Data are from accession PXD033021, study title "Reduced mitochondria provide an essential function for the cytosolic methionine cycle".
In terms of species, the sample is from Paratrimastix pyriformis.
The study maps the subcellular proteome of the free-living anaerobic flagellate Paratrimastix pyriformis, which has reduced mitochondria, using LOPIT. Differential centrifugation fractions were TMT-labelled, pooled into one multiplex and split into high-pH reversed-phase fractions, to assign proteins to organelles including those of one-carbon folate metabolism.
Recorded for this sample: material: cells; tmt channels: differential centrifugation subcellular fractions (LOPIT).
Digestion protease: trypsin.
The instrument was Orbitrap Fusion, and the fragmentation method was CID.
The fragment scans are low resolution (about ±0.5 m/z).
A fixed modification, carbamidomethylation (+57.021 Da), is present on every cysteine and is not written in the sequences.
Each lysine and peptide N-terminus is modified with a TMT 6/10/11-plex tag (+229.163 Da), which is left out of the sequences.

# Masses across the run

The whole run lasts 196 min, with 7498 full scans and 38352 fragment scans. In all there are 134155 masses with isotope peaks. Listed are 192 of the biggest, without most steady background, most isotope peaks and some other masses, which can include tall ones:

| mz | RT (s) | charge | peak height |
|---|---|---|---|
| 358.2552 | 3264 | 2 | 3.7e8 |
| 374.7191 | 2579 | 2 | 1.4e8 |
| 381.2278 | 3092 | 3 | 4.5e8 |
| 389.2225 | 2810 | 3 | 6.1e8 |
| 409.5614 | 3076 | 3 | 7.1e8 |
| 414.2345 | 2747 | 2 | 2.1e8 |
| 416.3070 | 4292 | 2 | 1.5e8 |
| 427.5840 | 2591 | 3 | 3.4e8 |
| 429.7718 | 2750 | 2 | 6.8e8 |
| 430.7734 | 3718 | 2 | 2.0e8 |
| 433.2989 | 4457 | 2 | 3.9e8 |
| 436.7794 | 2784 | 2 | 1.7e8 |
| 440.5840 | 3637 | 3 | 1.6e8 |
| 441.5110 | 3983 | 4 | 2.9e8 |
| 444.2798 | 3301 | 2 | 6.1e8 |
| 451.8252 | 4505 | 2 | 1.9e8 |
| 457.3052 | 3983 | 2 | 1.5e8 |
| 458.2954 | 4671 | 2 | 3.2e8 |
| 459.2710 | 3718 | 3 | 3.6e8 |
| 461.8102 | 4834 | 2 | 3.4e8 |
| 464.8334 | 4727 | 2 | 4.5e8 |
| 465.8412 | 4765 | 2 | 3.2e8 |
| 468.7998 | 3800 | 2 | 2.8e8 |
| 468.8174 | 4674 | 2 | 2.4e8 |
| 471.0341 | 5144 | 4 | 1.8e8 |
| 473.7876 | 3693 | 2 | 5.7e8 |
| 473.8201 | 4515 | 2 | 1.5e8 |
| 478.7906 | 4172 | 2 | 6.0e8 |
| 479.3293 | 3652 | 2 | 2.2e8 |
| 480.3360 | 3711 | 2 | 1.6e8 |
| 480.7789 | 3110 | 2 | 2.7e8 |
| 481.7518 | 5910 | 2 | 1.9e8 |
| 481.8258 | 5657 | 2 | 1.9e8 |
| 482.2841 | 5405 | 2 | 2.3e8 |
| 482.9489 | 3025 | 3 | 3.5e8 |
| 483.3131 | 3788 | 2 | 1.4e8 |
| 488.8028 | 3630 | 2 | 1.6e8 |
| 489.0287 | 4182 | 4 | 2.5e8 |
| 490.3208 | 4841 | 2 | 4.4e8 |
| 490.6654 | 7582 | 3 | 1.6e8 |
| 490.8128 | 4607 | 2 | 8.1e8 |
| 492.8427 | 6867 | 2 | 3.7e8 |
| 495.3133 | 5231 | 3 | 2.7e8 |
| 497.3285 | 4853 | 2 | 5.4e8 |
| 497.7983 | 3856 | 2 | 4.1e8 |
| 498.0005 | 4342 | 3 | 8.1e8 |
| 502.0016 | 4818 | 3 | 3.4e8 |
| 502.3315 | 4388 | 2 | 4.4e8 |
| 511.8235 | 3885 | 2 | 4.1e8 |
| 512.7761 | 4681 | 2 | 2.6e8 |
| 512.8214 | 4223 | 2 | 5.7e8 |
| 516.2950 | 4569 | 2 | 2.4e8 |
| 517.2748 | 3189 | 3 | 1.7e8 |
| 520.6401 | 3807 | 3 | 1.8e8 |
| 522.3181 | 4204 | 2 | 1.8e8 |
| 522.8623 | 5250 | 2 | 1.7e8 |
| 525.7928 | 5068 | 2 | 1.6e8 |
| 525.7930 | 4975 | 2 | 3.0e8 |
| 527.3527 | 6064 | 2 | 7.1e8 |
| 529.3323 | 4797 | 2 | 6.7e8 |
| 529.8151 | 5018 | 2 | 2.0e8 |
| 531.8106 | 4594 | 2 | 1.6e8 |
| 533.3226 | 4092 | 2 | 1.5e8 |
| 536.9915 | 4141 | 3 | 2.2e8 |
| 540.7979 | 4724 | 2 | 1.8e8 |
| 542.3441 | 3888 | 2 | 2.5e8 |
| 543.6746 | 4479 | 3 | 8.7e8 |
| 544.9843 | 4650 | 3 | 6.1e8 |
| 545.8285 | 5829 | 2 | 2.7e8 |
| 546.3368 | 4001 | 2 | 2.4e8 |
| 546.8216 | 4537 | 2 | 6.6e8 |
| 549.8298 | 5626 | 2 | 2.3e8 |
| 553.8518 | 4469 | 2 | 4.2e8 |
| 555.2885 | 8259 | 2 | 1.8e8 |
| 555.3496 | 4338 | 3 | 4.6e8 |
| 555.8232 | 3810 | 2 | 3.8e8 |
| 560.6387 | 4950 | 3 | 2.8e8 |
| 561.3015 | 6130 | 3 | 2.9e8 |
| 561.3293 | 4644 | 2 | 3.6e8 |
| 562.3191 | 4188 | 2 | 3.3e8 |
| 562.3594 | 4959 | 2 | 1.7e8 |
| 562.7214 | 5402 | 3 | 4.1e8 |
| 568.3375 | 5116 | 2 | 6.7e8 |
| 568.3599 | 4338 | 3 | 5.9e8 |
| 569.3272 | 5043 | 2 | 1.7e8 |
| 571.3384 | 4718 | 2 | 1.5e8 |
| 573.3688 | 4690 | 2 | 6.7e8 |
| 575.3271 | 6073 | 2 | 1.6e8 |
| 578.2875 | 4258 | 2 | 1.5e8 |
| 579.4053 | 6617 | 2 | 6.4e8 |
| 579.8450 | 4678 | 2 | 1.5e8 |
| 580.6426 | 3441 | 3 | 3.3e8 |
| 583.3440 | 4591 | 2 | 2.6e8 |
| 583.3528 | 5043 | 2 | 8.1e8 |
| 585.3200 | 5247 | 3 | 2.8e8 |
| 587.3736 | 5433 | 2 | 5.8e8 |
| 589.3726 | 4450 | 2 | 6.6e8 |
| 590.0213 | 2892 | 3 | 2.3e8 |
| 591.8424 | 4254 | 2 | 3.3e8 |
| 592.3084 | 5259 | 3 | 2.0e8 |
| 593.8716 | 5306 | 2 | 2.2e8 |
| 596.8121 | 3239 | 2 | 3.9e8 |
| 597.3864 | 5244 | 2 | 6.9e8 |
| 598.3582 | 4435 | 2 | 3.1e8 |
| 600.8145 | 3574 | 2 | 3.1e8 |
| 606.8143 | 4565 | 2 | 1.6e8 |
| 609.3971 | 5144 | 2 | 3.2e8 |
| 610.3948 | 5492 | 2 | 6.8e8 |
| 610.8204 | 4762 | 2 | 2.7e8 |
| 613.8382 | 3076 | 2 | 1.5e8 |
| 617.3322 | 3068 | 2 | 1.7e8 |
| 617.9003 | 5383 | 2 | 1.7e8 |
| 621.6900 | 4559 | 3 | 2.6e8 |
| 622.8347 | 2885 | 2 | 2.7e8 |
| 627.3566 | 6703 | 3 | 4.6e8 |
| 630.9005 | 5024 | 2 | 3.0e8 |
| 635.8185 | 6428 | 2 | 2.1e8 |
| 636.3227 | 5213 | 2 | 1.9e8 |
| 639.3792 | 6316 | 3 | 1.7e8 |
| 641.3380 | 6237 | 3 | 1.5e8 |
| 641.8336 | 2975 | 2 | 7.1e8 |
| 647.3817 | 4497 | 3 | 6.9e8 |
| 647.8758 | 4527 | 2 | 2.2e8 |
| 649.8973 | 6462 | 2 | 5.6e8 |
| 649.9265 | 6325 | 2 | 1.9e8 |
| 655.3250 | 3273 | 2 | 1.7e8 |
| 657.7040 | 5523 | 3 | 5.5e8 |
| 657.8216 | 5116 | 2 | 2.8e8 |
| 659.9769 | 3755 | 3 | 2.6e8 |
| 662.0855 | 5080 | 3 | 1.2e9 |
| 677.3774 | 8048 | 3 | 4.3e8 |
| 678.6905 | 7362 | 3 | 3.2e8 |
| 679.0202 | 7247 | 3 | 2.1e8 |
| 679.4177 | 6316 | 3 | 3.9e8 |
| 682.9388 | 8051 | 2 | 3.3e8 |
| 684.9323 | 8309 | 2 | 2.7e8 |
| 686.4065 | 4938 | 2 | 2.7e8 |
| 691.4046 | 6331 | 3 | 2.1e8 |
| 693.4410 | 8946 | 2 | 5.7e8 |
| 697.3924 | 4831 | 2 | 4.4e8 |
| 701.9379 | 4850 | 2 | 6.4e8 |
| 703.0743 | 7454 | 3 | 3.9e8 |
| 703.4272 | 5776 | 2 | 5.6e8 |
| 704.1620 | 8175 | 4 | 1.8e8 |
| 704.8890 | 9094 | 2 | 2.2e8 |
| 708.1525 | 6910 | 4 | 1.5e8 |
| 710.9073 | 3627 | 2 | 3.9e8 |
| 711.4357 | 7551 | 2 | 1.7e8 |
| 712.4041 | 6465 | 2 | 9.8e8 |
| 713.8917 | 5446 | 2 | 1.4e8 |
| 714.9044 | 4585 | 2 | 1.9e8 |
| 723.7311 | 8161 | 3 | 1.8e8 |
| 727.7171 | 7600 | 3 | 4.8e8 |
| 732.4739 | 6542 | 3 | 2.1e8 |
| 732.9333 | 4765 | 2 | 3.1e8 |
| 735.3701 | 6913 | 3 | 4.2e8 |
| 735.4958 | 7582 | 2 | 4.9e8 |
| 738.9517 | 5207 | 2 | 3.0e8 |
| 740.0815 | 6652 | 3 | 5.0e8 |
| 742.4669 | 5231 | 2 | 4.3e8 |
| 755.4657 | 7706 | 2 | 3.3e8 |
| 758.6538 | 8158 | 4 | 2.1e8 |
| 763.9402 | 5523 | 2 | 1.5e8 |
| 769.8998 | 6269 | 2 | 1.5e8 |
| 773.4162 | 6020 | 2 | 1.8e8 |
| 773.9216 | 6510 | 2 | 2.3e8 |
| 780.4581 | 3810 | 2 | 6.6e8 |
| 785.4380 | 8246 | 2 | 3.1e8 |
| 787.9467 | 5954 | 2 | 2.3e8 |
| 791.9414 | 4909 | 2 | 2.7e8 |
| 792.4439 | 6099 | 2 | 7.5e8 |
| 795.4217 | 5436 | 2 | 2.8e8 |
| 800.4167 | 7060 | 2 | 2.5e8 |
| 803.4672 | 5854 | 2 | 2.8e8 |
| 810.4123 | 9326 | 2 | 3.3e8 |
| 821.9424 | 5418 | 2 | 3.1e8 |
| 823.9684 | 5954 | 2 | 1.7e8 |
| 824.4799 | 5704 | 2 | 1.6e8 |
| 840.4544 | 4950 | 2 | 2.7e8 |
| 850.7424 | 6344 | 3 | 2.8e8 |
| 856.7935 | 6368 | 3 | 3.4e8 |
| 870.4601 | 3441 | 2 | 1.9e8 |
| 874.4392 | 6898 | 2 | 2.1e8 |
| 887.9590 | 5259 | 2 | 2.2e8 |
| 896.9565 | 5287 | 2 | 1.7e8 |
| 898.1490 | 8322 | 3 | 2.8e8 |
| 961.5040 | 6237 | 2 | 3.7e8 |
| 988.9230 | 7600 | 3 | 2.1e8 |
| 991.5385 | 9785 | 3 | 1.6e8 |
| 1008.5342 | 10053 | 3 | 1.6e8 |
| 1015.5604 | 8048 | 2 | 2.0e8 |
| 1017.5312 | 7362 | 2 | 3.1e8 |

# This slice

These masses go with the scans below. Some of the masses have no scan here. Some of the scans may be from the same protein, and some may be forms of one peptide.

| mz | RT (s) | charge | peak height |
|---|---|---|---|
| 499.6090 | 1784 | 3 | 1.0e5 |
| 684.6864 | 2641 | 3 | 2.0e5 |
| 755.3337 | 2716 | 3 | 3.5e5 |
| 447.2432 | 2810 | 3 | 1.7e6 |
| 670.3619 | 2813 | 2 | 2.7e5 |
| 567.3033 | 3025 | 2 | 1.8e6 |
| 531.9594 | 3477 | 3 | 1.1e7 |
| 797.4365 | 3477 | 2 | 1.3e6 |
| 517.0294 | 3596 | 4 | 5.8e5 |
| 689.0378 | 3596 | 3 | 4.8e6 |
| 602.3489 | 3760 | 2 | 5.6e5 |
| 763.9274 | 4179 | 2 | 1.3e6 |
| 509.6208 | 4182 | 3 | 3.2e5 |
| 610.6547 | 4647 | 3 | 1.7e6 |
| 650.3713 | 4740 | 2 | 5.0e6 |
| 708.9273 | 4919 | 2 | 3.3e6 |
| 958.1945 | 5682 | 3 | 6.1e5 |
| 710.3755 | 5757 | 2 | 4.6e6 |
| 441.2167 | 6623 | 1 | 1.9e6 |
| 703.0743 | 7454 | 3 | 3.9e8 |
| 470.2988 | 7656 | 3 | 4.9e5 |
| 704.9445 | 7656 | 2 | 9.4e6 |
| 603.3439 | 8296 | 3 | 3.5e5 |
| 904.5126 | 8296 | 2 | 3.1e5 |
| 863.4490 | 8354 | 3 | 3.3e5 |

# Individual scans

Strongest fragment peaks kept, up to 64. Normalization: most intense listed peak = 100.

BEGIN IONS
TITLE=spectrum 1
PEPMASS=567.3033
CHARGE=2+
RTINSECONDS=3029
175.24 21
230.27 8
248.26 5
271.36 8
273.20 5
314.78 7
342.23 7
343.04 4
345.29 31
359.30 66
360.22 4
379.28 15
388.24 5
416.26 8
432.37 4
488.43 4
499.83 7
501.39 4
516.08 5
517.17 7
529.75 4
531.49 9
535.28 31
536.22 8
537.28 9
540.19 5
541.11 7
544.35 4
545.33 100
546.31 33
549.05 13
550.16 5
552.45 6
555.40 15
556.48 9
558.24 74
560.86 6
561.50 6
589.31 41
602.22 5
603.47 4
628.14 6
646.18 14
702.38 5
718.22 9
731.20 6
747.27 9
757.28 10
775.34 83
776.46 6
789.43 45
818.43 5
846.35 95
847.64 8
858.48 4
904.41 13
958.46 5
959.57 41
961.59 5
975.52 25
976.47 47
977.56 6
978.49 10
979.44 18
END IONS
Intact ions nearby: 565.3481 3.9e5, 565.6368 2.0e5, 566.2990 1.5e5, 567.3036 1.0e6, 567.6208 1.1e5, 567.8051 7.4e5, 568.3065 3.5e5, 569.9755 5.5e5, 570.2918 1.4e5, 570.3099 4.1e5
Peaks accounted for: y1 +R = 175.24; y3 +AL = 359.30; y4 +E = 488.43; y5 +T = 589.31; y6 +E = 718.22; y7 +A = 789.43; b1 +D = 345.29; b2 +A = 416.26; b3 +E = 545.33; b4 +T = 646.18; b5 +E = 775.34; b6 +A = 846.35; b7 +L = 959.57; y3-NH3 = 342.23; b5-H2O = 757.28; a2 = 388.24; a3 = 517.17; a6 = 818.43; precursor-H2O++ = 558.24; y3 iso1 = 360.22; b3 iso1 = 546.31; b5 iso1 = 776.46
ID: DAETEALR - very strong, 99%
From: Myosin-2 heavy chain (PAPYR_185, A0ABQ8UV24)

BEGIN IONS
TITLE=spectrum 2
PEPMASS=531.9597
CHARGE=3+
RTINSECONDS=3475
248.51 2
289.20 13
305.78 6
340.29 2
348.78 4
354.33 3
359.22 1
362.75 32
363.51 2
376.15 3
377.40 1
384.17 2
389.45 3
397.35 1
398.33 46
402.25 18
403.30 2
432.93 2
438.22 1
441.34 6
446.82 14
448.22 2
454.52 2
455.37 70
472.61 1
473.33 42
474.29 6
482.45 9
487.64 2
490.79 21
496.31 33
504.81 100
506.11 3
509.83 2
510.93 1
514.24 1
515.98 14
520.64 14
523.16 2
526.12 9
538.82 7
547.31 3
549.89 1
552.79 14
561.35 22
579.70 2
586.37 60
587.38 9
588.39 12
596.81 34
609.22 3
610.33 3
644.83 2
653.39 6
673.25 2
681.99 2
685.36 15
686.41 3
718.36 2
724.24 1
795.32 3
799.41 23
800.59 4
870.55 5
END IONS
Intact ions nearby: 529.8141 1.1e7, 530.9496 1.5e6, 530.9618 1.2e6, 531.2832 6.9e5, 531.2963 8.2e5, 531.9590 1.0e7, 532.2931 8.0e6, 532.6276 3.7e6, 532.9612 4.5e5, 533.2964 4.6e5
Peaks accounted for: y3 +GGR = 289.20; y4 +L = 402.25; y5 +A = 473.33; y6 +L = 586.37; y7 +V = 685.36; y8 +N = 799.41; y9 +A = 870.55; b2 +EH = 496.31; b3++ +N = 305.78; b4++ +N = 362.75; b5 +A = 795.32; b5++ = 398.33; b6++ +N = 455.37; b7++ +V = 504.81; b8++ +L = 561.35; b9++ +A = 596.81; b10++ +L = 653.39; b11++ +G = 681.99; b8-NH3++ or b8-H2O++ = 552.79; precursor-H2O+++ = 526.12; y4 iso1 = 403.30; y5 iso1 = 474.29; y6 iso1 = 587.38; y7 iso1 = 686.41; y8 iso1 = 800.59
ID: EHNNANVLALGGR - very strong, 99%
From: Ribose 5-phosphate isomerase B (PAPYR_7787, A0ABQ8UER4)

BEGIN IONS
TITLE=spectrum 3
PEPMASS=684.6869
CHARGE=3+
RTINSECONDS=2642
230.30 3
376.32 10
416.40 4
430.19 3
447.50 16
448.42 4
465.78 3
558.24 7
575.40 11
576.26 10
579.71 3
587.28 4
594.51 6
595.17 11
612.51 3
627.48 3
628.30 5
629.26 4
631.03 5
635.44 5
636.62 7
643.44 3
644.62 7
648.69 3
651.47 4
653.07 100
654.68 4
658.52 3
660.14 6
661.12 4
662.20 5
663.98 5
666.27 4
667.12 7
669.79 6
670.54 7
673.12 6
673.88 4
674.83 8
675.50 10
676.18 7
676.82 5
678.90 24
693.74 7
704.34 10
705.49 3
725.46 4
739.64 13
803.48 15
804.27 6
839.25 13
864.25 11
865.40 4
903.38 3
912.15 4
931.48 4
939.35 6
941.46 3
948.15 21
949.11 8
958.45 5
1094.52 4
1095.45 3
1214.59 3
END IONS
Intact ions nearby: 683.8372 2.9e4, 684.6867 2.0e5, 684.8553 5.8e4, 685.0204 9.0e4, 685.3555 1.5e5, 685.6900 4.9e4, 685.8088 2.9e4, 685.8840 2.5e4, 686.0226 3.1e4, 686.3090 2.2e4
Peaks accounted for: y1 +K = 376.32; y2 +A = 447.50; y3 +Q = 575.40; y4 +E = 704.34; y5 +C = 864.25; y7 +TE = 1094.52; b6 = 958.45; b8++ +TE = 595.17; b9++ +C = 674.83; b10++ +E = 739.64; b11++ +Q = 803.48; b12++ +A = 839.25; precursor-H2O+++ = 678.90; y2 iso1 = 448.42; y4 iso1 = 705.49; y5 iso1 = 865.40; y7 iso1 = 1095.45
ID: ERENTVTECEQAK - very strong, 99%
From: Myosin-2 heavy chain (PAPYR_185, A0ABQ8UV24)

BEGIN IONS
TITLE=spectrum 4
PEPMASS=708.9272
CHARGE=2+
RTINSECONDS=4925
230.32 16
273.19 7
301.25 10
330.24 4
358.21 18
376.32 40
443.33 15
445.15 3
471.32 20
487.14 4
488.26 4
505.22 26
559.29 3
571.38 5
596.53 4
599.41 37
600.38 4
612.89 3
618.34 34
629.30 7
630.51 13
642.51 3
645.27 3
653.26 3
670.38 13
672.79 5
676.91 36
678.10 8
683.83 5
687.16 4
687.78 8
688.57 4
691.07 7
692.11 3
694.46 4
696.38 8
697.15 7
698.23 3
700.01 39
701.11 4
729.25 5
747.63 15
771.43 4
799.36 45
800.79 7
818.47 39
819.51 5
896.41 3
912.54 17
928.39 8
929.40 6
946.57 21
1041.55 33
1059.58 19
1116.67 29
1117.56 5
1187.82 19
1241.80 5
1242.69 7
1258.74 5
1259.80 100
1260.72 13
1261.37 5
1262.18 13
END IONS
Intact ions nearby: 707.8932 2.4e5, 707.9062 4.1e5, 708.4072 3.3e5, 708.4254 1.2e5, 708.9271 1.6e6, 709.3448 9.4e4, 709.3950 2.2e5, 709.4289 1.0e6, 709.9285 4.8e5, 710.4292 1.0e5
Peaks accounted for: y1 +K = 376.32; y2 +E = 505.22; y3 +L = 618.34; y4 +E = 747.63; y5 +A = 818.47; y6 +Q = 946.57; y7 +L = 1059.58; b1 +Q = 358.21; b2 +L = 471.32; b3 +Q = 599.41; b4 +A = 670.38; b5 +E = 799.36; b6 +L = 912.54; b7 +E = 1041.55; y2-NH3 = 488.26; a1 = 330.24; a2 = 443.33; a3 = 571.38; a5 = 771.43; precursor-H2O++ = 700.01; y5 iso1 = 819.51
ID: QLQAELEK - weak, 60%; QLQALEEK - very weak, 10%
The peaks leave doubt about the order of one residue pair.

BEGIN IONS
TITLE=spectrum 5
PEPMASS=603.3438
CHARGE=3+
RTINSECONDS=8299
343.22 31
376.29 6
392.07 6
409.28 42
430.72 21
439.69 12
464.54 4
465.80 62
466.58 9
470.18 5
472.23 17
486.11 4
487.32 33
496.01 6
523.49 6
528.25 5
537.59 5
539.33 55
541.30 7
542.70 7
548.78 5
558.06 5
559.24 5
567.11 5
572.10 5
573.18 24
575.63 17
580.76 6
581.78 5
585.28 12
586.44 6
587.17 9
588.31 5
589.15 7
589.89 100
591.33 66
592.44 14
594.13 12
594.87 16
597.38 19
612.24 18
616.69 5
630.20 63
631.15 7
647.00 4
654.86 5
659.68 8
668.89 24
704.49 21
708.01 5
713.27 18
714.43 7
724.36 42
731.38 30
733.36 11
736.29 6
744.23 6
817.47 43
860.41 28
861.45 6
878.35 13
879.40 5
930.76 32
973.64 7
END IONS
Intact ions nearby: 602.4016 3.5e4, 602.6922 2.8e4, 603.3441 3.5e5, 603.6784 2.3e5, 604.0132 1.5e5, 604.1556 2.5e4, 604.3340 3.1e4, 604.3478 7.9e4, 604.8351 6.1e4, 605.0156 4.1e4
Peaks accounted for: y4 = 472.23; y5 +T = 573.18; y6 +G = 630.20; y7 +T = 731.38; y8 +F = 878.35; y8++ = 439.69; b3 +LPT = 541.30; b4 +Y = 704.49; b5++ +L = 409.28; b6++ +I = 465.80; b7++ +F = 539.33; b8++ +T = 589.89; b10++ +GT = 668.89; y6-H2O = 612.24; y8-H2O = 860.41; y8-H2O++ = 430.72; y3 or b1 = 343.22; b11-H2O++ or y13-H2O++ = 724.36; y13++ or b11++ = 733.36; b5 or b13++ = 817.47; precursor-H2O+++ = 597.38; y6 iso1 = 631.15; y8-H2O iso1 = 861.45; y8 iso1 = 879.40
ID: LPTYLIFTGTEPAR - very strong, 99%
From: F-box domain-containing protein (PAPYR_1490, A0ABQ8UWU0)

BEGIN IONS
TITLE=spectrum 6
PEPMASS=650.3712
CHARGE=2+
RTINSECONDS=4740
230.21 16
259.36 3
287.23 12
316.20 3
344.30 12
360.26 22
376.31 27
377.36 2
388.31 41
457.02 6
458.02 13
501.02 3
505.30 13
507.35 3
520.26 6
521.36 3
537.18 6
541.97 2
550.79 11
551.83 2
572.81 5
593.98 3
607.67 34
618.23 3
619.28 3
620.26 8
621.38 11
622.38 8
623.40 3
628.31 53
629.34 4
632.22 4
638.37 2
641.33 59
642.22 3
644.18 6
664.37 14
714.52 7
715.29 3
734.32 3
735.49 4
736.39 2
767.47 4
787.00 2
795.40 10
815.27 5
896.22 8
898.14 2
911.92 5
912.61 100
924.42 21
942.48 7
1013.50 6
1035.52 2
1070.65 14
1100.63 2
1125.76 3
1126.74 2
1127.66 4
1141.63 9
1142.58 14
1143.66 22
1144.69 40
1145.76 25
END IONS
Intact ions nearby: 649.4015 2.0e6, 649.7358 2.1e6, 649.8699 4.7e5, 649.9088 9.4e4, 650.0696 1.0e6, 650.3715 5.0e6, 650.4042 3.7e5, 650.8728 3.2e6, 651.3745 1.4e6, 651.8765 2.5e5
Peaks accounted for: y1 +K = 376.31; y2 +E = 505.30; y5 +PYF = 912.61; y6 +T = 1013.50; y6++ = 507.35; b1 +G = 287.23; b2 +T = 388.31; b5 +PYF = 795.40; b6 +E = 924.42; a1 = 259.36; a2 = 360.26; a5 = 767.47; precursor-H2O++ = 641.33; y1 iso1 = 377.36
ID: GTPYFEK - weak, 50%
From: F-box domain-containing protein (PAPYR_1575, A0ABQ8UTY9), if the peptide is right

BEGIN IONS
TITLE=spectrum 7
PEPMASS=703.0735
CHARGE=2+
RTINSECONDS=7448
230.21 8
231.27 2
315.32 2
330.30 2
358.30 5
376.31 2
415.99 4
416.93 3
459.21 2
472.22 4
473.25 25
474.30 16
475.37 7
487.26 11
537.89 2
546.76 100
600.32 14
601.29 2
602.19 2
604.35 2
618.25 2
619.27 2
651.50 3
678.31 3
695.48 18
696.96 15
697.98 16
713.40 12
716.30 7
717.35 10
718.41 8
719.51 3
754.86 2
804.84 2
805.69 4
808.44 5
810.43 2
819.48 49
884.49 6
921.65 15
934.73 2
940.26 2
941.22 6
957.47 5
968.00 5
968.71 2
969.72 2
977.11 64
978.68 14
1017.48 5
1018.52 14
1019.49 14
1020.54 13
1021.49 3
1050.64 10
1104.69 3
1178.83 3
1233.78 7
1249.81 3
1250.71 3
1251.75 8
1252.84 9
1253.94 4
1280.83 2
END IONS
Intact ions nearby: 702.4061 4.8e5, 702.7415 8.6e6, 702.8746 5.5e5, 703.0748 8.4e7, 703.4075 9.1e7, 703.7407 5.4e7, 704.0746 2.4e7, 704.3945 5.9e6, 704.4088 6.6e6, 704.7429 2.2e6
Peaks accounted for: none
ID: unidentified

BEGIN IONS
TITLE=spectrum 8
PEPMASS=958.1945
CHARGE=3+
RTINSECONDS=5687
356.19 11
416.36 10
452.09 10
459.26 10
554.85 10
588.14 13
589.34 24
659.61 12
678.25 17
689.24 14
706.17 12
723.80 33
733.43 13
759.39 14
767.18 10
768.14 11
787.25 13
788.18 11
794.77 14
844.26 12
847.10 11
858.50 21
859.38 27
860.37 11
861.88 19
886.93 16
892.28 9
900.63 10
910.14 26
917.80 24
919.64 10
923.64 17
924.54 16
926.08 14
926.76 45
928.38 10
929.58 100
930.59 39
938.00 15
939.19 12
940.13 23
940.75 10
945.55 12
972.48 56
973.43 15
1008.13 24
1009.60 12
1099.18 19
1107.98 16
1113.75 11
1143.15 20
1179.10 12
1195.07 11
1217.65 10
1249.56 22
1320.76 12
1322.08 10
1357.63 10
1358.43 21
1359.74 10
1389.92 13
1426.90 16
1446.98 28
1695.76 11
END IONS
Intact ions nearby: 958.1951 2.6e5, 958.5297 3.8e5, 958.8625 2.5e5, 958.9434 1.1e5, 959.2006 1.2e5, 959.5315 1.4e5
Peaks accounted for: y4 = 917.80; y8 = 1389.92; y9 +G = 1446.98; y9++ = 723.80; y14++ = 972.48; y15++ +A = 1008.13; y17++ +QA = 1107.98; y18++ +A = 1143.15; b2 +SV = 416.36; b5 +ATA = 659.61; b7 +QA = 858.50; b8 +A = 929.58; b13 = 1426.90; b21++ = 1249.56; b8 iso1 = 930.59
ID: SVATAQAAPEEAAGPDMEALKK - very strong, 99%
From: Myosin-2 heavy chain (PAPYR_185, A0ABQ8UV24)

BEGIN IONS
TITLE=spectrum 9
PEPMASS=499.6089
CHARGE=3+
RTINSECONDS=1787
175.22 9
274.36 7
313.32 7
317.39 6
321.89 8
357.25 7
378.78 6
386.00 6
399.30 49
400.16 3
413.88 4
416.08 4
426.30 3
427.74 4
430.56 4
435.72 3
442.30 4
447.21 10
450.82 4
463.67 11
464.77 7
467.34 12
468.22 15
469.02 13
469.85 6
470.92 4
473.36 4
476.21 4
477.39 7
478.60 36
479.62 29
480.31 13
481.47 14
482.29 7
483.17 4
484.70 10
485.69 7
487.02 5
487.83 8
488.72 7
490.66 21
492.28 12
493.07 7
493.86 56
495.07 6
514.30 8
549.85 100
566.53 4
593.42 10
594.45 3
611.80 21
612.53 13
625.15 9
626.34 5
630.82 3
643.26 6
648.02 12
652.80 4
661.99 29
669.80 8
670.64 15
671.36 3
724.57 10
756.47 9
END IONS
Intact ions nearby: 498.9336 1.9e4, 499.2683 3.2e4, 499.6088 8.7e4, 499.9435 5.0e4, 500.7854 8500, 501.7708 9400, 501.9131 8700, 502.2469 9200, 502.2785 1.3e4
Peaks accounted for: y1 +R = 175.22; y3 +SH = 399.30; y4 +D = 514.30; y5 +E = 643.26; y6 +L = 756.47; y6++ = 378.78; b7++ = 549.85; b8++ +S = 593.42; b9++ +H = 661.99; b4-NH3 = 724.57; y8++ or b6++ = 492.28; precursor-H2O+++ = 493.86; y3 iso1 = 400.16
ID: RQQVLEDSHR - very strong, 99%
From: Myosin-2 heavy chain (PAPYR_185, A0ABQ8UV24)

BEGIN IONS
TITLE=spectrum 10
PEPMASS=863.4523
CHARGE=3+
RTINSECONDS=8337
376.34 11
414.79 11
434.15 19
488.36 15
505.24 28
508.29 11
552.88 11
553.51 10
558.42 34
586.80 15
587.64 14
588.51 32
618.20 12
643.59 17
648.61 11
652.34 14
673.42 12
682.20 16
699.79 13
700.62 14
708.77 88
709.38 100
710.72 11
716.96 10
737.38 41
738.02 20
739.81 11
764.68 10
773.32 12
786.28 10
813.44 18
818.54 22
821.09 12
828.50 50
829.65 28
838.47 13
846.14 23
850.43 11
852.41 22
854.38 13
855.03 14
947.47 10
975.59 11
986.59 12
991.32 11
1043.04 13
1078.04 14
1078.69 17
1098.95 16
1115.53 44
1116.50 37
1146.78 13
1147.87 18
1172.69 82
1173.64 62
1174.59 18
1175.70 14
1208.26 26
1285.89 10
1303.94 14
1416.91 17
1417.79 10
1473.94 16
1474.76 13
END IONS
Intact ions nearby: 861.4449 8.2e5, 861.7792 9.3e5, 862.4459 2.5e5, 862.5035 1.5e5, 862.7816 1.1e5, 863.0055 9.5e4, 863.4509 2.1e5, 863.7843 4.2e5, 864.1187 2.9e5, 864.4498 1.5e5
Peaks accounted for: y3 +QMR = 434.15; y4 +A = 505.24; y5 +L = 618.20; y7 +AE = 818.54; y8 +E = 947.47; y10 +PA = 1115.53; y10++ = 558.42; y11 +G = 1172.69; y11++ = 586.80; b7 = 828.50; b8 +F = 975.59; b10++ +EA = 588.51; b11++ +Q = 652.34; b12 +L = 1416.91; b12++ = 709.38; b13 +G = 1473.94; b13++ = 737.38; b14++ +P = 786.28; b19++ = 1043.04; b20++ +A = 1078.04; y12++ or b11-H2O++ = 643.59; b7 iso1 = 829.65; y10 iso1 = 1116.50; y11 iso1 = 1173.64; b12 iso1 = 1417.79; b13 iso1 = 1474.76
ID: TLGQAGAFEAQLGPAEAELAQMR - very strong, 99%
From: Myosin-2 heavy chain (PAPYR_185, A0ABQ8UV24)

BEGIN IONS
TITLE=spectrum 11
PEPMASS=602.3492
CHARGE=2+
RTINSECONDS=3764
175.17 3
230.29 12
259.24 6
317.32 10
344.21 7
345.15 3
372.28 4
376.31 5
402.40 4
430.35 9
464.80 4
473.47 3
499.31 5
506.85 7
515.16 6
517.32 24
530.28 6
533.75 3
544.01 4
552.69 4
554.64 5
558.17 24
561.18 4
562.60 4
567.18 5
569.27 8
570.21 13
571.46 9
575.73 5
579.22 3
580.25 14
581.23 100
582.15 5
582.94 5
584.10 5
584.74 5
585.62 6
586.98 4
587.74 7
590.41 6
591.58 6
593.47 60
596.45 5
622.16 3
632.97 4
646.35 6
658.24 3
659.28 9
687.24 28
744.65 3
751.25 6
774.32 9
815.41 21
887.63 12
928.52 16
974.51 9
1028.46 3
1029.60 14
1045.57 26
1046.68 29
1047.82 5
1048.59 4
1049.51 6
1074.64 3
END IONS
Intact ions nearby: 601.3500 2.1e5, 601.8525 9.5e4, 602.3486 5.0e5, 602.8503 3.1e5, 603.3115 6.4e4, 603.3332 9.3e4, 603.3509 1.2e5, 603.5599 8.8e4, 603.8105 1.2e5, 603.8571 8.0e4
Peaks accounted for: y1 +R = 175.17; y4 +QLT = 517.32; y5 +E = 646.35; y6 +Q = 774.32; y7 +L = 887.63; b1 +S = 317.32; b2 +L = 430.35; b3 +Q = 558.17; b4 +E = 687.24; b5 +Q = 815.41; b6 +L = 928.52; b7 +T = 1029.60; y3-NH3 = 372.28; y4-H2O = 499.31; a2 = 402.40; a3 = 530.28; precursor-H2O++ = 593.47
ID: SLQEQLTR - very strong, 99%
From: Myosin-2 heavy chain (PAPYR_185, A0ABQ8UV24)

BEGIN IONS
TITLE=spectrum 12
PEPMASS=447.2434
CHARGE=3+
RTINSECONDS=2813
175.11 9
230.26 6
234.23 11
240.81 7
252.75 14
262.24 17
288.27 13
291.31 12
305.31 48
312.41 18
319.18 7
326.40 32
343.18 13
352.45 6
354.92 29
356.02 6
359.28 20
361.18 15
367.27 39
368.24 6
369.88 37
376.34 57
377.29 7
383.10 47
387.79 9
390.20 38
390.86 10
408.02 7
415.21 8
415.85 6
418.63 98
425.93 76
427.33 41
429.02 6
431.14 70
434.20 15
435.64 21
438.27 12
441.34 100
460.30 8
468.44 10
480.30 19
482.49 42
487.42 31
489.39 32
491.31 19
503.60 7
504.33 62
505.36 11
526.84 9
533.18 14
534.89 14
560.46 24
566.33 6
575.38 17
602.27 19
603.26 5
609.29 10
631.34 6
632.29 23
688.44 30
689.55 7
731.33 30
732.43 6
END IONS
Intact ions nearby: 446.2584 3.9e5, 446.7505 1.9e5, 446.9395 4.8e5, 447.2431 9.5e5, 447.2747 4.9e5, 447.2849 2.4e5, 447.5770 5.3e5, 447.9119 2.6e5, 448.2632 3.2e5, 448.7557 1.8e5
Peaks accounted for: y1 +R = 175.11; y2 +L = 288.27; y3 +A = 359.28; y5 +DQ = 602.27; y6 +E = 731.33; y7++ +E = 431.14; b1 +H = 367.27; b2 +L = 480.30; b2++ = 240.81; b3 +E = 609.29; b3++ = 305.31; b4++ +E = 369.88; b5++ +D = 427.33; b6++ +Q = 491.31; b7++ +A = 526.84; y4 or y8++ = 487.42; precursor-H2O+++ = 441.34; b1 iso1 = 368.24; y5 iso1 = 603.26; y6 iso1 = 732.43
ID: HLEEDQALR - very strong, 99%
From: Myosin-2 heavy chain (PAPYR_185, A0ABQ8UV24)

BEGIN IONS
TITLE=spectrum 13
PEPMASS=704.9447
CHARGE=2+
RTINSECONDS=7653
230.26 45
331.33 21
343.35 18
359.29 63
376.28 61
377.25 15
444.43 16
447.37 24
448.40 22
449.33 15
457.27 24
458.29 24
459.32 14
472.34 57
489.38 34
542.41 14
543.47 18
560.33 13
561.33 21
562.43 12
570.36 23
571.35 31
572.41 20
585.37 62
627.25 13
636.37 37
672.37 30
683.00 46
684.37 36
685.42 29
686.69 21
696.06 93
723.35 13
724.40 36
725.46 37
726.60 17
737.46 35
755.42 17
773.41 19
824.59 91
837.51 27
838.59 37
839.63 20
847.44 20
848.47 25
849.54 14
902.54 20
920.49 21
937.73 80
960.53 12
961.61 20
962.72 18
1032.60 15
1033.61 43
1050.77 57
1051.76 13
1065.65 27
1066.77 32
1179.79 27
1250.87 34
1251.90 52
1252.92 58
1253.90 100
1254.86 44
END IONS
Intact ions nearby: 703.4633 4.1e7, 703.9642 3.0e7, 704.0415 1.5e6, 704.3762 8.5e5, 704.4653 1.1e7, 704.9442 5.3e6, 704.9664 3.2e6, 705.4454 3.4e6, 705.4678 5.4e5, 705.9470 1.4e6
Peaks accounted for: y1 +K = 376.28; y2 +L = 489.38; y3 +F = 636.37; y4 +T = 737.46; y5 +S = 824.59; y6 +L = 937.73; y7 +I = 1050.77; b1 +E = 359.29; b2 +I = 472.34; b3 +L = 585.37; b4 +S = 672.37; b5 +T = 773.41; b6 +F = 920.49; b7 +L = 1033.61; b5-H2O = 755.42; b6-H2O = 902.54; a1 = 331.33; a2 = 444.43; precursor-H2O++ = 696.06; y1 iso1 = 377.25; y7 iso1 = 1051.76
ID: EILSTFLK - very strong, 99%
From: Ribose 5-phosphate isomerase B (PAPYR_7787, A0ABQ8UER4)

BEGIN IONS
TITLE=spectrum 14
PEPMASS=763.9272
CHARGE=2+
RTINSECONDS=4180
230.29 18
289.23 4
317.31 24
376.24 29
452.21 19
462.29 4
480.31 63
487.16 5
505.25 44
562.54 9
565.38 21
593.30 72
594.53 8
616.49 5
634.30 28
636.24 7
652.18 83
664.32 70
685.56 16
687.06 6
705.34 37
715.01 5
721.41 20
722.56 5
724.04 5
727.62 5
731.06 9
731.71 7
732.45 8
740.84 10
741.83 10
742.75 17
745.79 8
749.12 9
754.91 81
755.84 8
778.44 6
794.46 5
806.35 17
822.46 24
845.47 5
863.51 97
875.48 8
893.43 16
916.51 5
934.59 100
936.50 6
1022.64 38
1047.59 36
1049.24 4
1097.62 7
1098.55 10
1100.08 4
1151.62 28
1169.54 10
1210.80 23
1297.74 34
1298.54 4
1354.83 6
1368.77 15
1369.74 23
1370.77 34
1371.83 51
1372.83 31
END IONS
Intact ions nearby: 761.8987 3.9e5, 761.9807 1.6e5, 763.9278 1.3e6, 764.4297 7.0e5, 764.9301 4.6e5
Peaks accounted for: y1 +K = 376.24; y2 +E = 505.25; y3 +E = 634.30; y4 +A = 705.34; y5 +T = 806.35; y6 +G = 863.51; y7 +A = 934.59; y8 +I = 1047.59; y9 +Y = 1210.80; b1 +S = 317.31; b2 +Y = 480.31; b3 +I = 593.30; b4 +A = 664.32; b5 +G = 721.41; b6 +T = 822.46; b7 +A = 893.43; b8 +E = 1022.64; b9 +E = 1151.62; y3-H2O = 616.49; y6-H2O = 845.47; y7-H2O = 916.51; b2-H2O = 462.29; b7-H2O = 875.48; a1 = 289.23; a2 = 452.21; a3 = 565.38; a4 = 636.24; a6 = 794.46; precursor-H2O++ = 754.91; b5 iso1 = 722.56
ID: SYIAGTAEEK - very strong, 99%
From: TPR-like protein (PAPYR_1346, A0ABQ8USR8)

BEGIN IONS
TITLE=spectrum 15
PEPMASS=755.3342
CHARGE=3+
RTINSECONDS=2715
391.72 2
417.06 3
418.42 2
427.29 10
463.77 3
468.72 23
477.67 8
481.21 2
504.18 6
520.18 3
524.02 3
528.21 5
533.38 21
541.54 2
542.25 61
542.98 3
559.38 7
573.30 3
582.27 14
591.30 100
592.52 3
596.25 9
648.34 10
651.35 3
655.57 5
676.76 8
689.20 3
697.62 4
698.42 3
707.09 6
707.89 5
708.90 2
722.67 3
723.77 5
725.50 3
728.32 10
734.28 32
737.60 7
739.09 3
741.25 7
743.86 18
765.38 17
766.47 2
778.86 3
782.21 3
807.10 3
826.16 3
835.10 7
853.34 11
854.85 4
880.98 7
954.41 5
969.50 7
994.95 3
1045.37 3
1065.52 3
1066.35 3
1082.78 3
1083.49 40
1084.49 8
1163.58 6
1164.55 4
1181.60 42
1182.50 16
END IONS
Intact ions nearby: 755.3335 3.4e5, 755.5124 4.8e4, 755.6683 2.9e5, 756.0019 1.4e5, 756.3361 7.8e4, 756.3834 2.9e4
Peaks accounted for: y4 = 504.18; y5 +F = 651.35; y7 +GG = 765.38; y9 +GM[Oxidation] = 969.50; y11 +PD = 1181.60; y16++ = 835.10; b2 +HN = 481.21; b3 +N[Deamidated] = 596.25; b6 +GEA = 853.34; b6++ = 427.29; b7 +T = 954.41; b7++ = 477.67; b8 +E = 1083.49; b8++ = 542.25; b10++ +PD = 648.34; b13++ +GM[Oxidation]G = 778.86; b15++ +GF = 880.98; b17++ +NN = 994.95; b8-H2O = 1065.52; y7 iso1 = 766.47; y11 iso1 = 1182.50
ID: HNN[Deamidated]GEATEPDGM[Oxidation]GGFNNTR - strong, 90%
From: AMP-activated protein kinase glycogen-binding domain-containing protein (PAPYR_6562, A0ABQ8UGH8)

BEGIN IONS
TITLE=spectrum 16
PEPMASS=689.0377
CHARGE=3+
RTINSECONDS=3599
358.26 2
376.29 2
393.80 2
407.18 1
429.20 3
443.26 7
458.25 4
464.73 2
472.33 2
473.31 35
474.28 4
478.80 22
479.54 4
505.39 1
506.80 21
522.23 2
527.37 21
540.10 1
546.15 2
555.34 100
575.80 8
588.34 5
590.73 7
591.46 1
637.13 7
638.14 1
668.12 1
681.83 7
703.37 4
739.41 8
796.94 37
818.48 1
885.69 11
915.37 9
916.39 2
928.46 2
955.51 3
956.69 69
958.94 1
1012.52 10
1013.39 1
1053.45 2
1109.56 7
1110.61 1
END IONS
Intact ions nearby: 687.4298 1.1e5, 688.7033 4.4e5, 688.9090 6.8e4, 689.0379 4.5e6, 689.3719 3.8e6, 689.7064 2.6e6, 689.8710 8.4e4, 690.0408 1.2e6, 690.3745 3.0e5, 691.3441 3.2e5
Peaks accounted for: y2 +PK = 473.31; y3 +D = 588.34; y4 +D = 703.37; y6 +PD = 915.37; y6++ = 458.25; y7 +P = 1012.52; y7++ = 506.80; y8 +P = 1109.56; y8++ = 555.34; y9++ +A = 590.73; b5++ = 393.80; b6++ +V = 443.26; b7 +A = 956.69; b7++ = 478.80; b8++ +P = 527.37; b9++ +P = 575.80; b11++ +PD = 681.83; b12++ +D = 739.41; b13++ +D = 796.94; y2 iso1 = 474.28; y6 iso1 = 916.39; y7 iso1 = 1013.39; y8 iso1 = 1110.61
ID: RAEEAVAPPPDDDPK - very strong, 99%
From: TPR-like protein (PAPYR_1346, A0ABQ8USR8)

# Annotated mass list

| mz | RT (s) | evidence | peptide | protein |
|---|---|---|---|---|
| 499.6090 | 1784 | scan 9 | RQQVLEDSHR | Myosin-2 heavy chain (A0ABQ8UV24) |
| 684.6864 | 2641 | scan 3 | ERENTVTECEQAK | Myosin-2 heavy chain (A0ABQ8UV24) |
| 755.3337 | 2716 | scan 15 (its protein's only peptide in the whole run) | HNN[Deamidated]GEATEPDGM[Oxidation]GGFNNTR | AMP-activated protein kinase glycogen-binding domain-containing protein (A0ABQ8UGH8) (rests on one peptide) |
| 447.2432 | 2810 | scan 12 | HLEEDQALR | Myosin-2 heavy chain (A0ABQ8UV24) |
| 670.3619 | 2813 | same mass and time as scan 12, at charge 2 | HLEEDQALR | Myosin-2 heavy chain (A0ABQ8UV24) |
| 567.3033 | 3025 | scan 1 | DAETEALR | Myosin-2 heavy chain (A0ABQ8UV24) |
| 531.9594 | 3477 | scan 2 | EHNNANVLALGGR | Ribose 5-phosphate isomerase B (A0ABQ8UER4) |
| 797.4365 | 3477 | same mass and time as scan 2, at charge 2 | EHNNANVLALGGR | Ribose 5-phosphate isomerase B (A0ABQ8UER4) |
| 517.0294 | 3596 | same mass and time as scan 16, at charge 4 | RAEEAVAPPPDDDPK | TPR-like protein (A0ABQ8USR8) |
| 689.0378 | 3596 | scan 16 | RAEEAVAPPPDDDPK | TPR-like protein (A0ABQ8USR8) |
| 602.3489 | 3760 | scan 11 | SLQEQLTR | Myosin-2 heavy chain (A0ABQ8UV24) |
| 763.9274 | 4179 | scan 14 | SYIAGTAEEK | TPR-like protein (A0ABQ8USR8) |
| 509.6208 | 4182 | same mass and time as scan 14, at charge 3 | SYIAGTAEEK | TPR-like protein (A0ABQ8USR8) |
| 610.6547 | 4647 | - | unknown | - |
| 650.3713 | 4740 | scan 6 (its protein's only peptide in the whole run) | GTPYFEK (uncertain) | F-box domain-containing protein (A0ABQ8UTY9), if the peptide is right (rests on one peptide) |
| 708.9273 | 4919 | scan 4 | QLQAELEK (uncertain) | - |
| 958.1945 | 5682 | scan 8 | SVATAQAAPEEAAGPDMEALKK | Myosin-2 heavy chain (A0ABQ8UV24) |
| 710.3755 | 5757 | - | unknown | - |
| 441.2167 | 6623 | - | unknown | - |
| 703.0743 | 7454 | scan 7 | unknown | - |
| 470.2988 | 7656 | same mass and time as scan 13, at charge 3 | EILSTFLK | Ribose 5-phosphate isomerase B (A0ABQ8UER4) |
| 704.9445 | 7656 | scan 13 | EILSTFLK | Ribose 5-phosphate isomerase B (A0ABQ8UER4) |
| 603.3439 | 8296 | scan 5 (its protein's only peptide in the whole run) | LPTYLIFTGTEPAR | F-box domain-containing protein (A0ABQ8UWU0) (rests on one peptide) |
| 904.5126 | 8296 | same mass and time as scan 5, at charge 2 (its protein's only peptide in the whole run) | LPTYLIFTGTEPAR | F-box domain-containing protein (A0ABQ8UWU0) (rests on one peptide) |
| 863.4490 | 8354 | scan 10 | TLGQAGAFEAQLGPAEAELAQMR | Myosin-2 heavy chain (A0ABQ8UV24) |

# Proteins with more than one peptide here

- Scans 1, 3, 8, 9, 10, 11 and 12: 7 peptides of Myosin-2 heavy chain (PAPYR_185, A0ABQ8UV24). These scans cover residues 6559-6571, 6934-6955, 7073-7082, 7282-7289, 7314-7322, 8032-8054 and 8104-8111 of its 8148 residues.
- Scans 2 and 13: 2 peptides of Ribose 5-phosphate isomerase B (PAPYR_7787, A0ABQ8UER4). These scans cover residues 101-113 and 122-129 of its 155 residues.
- Scans 14 and 16: 2 peptides of TPR-like protein (PAPYR_1346, A0ABQ8USR8). These scans cover residues 25-39 and 71-80 of its 458 residues.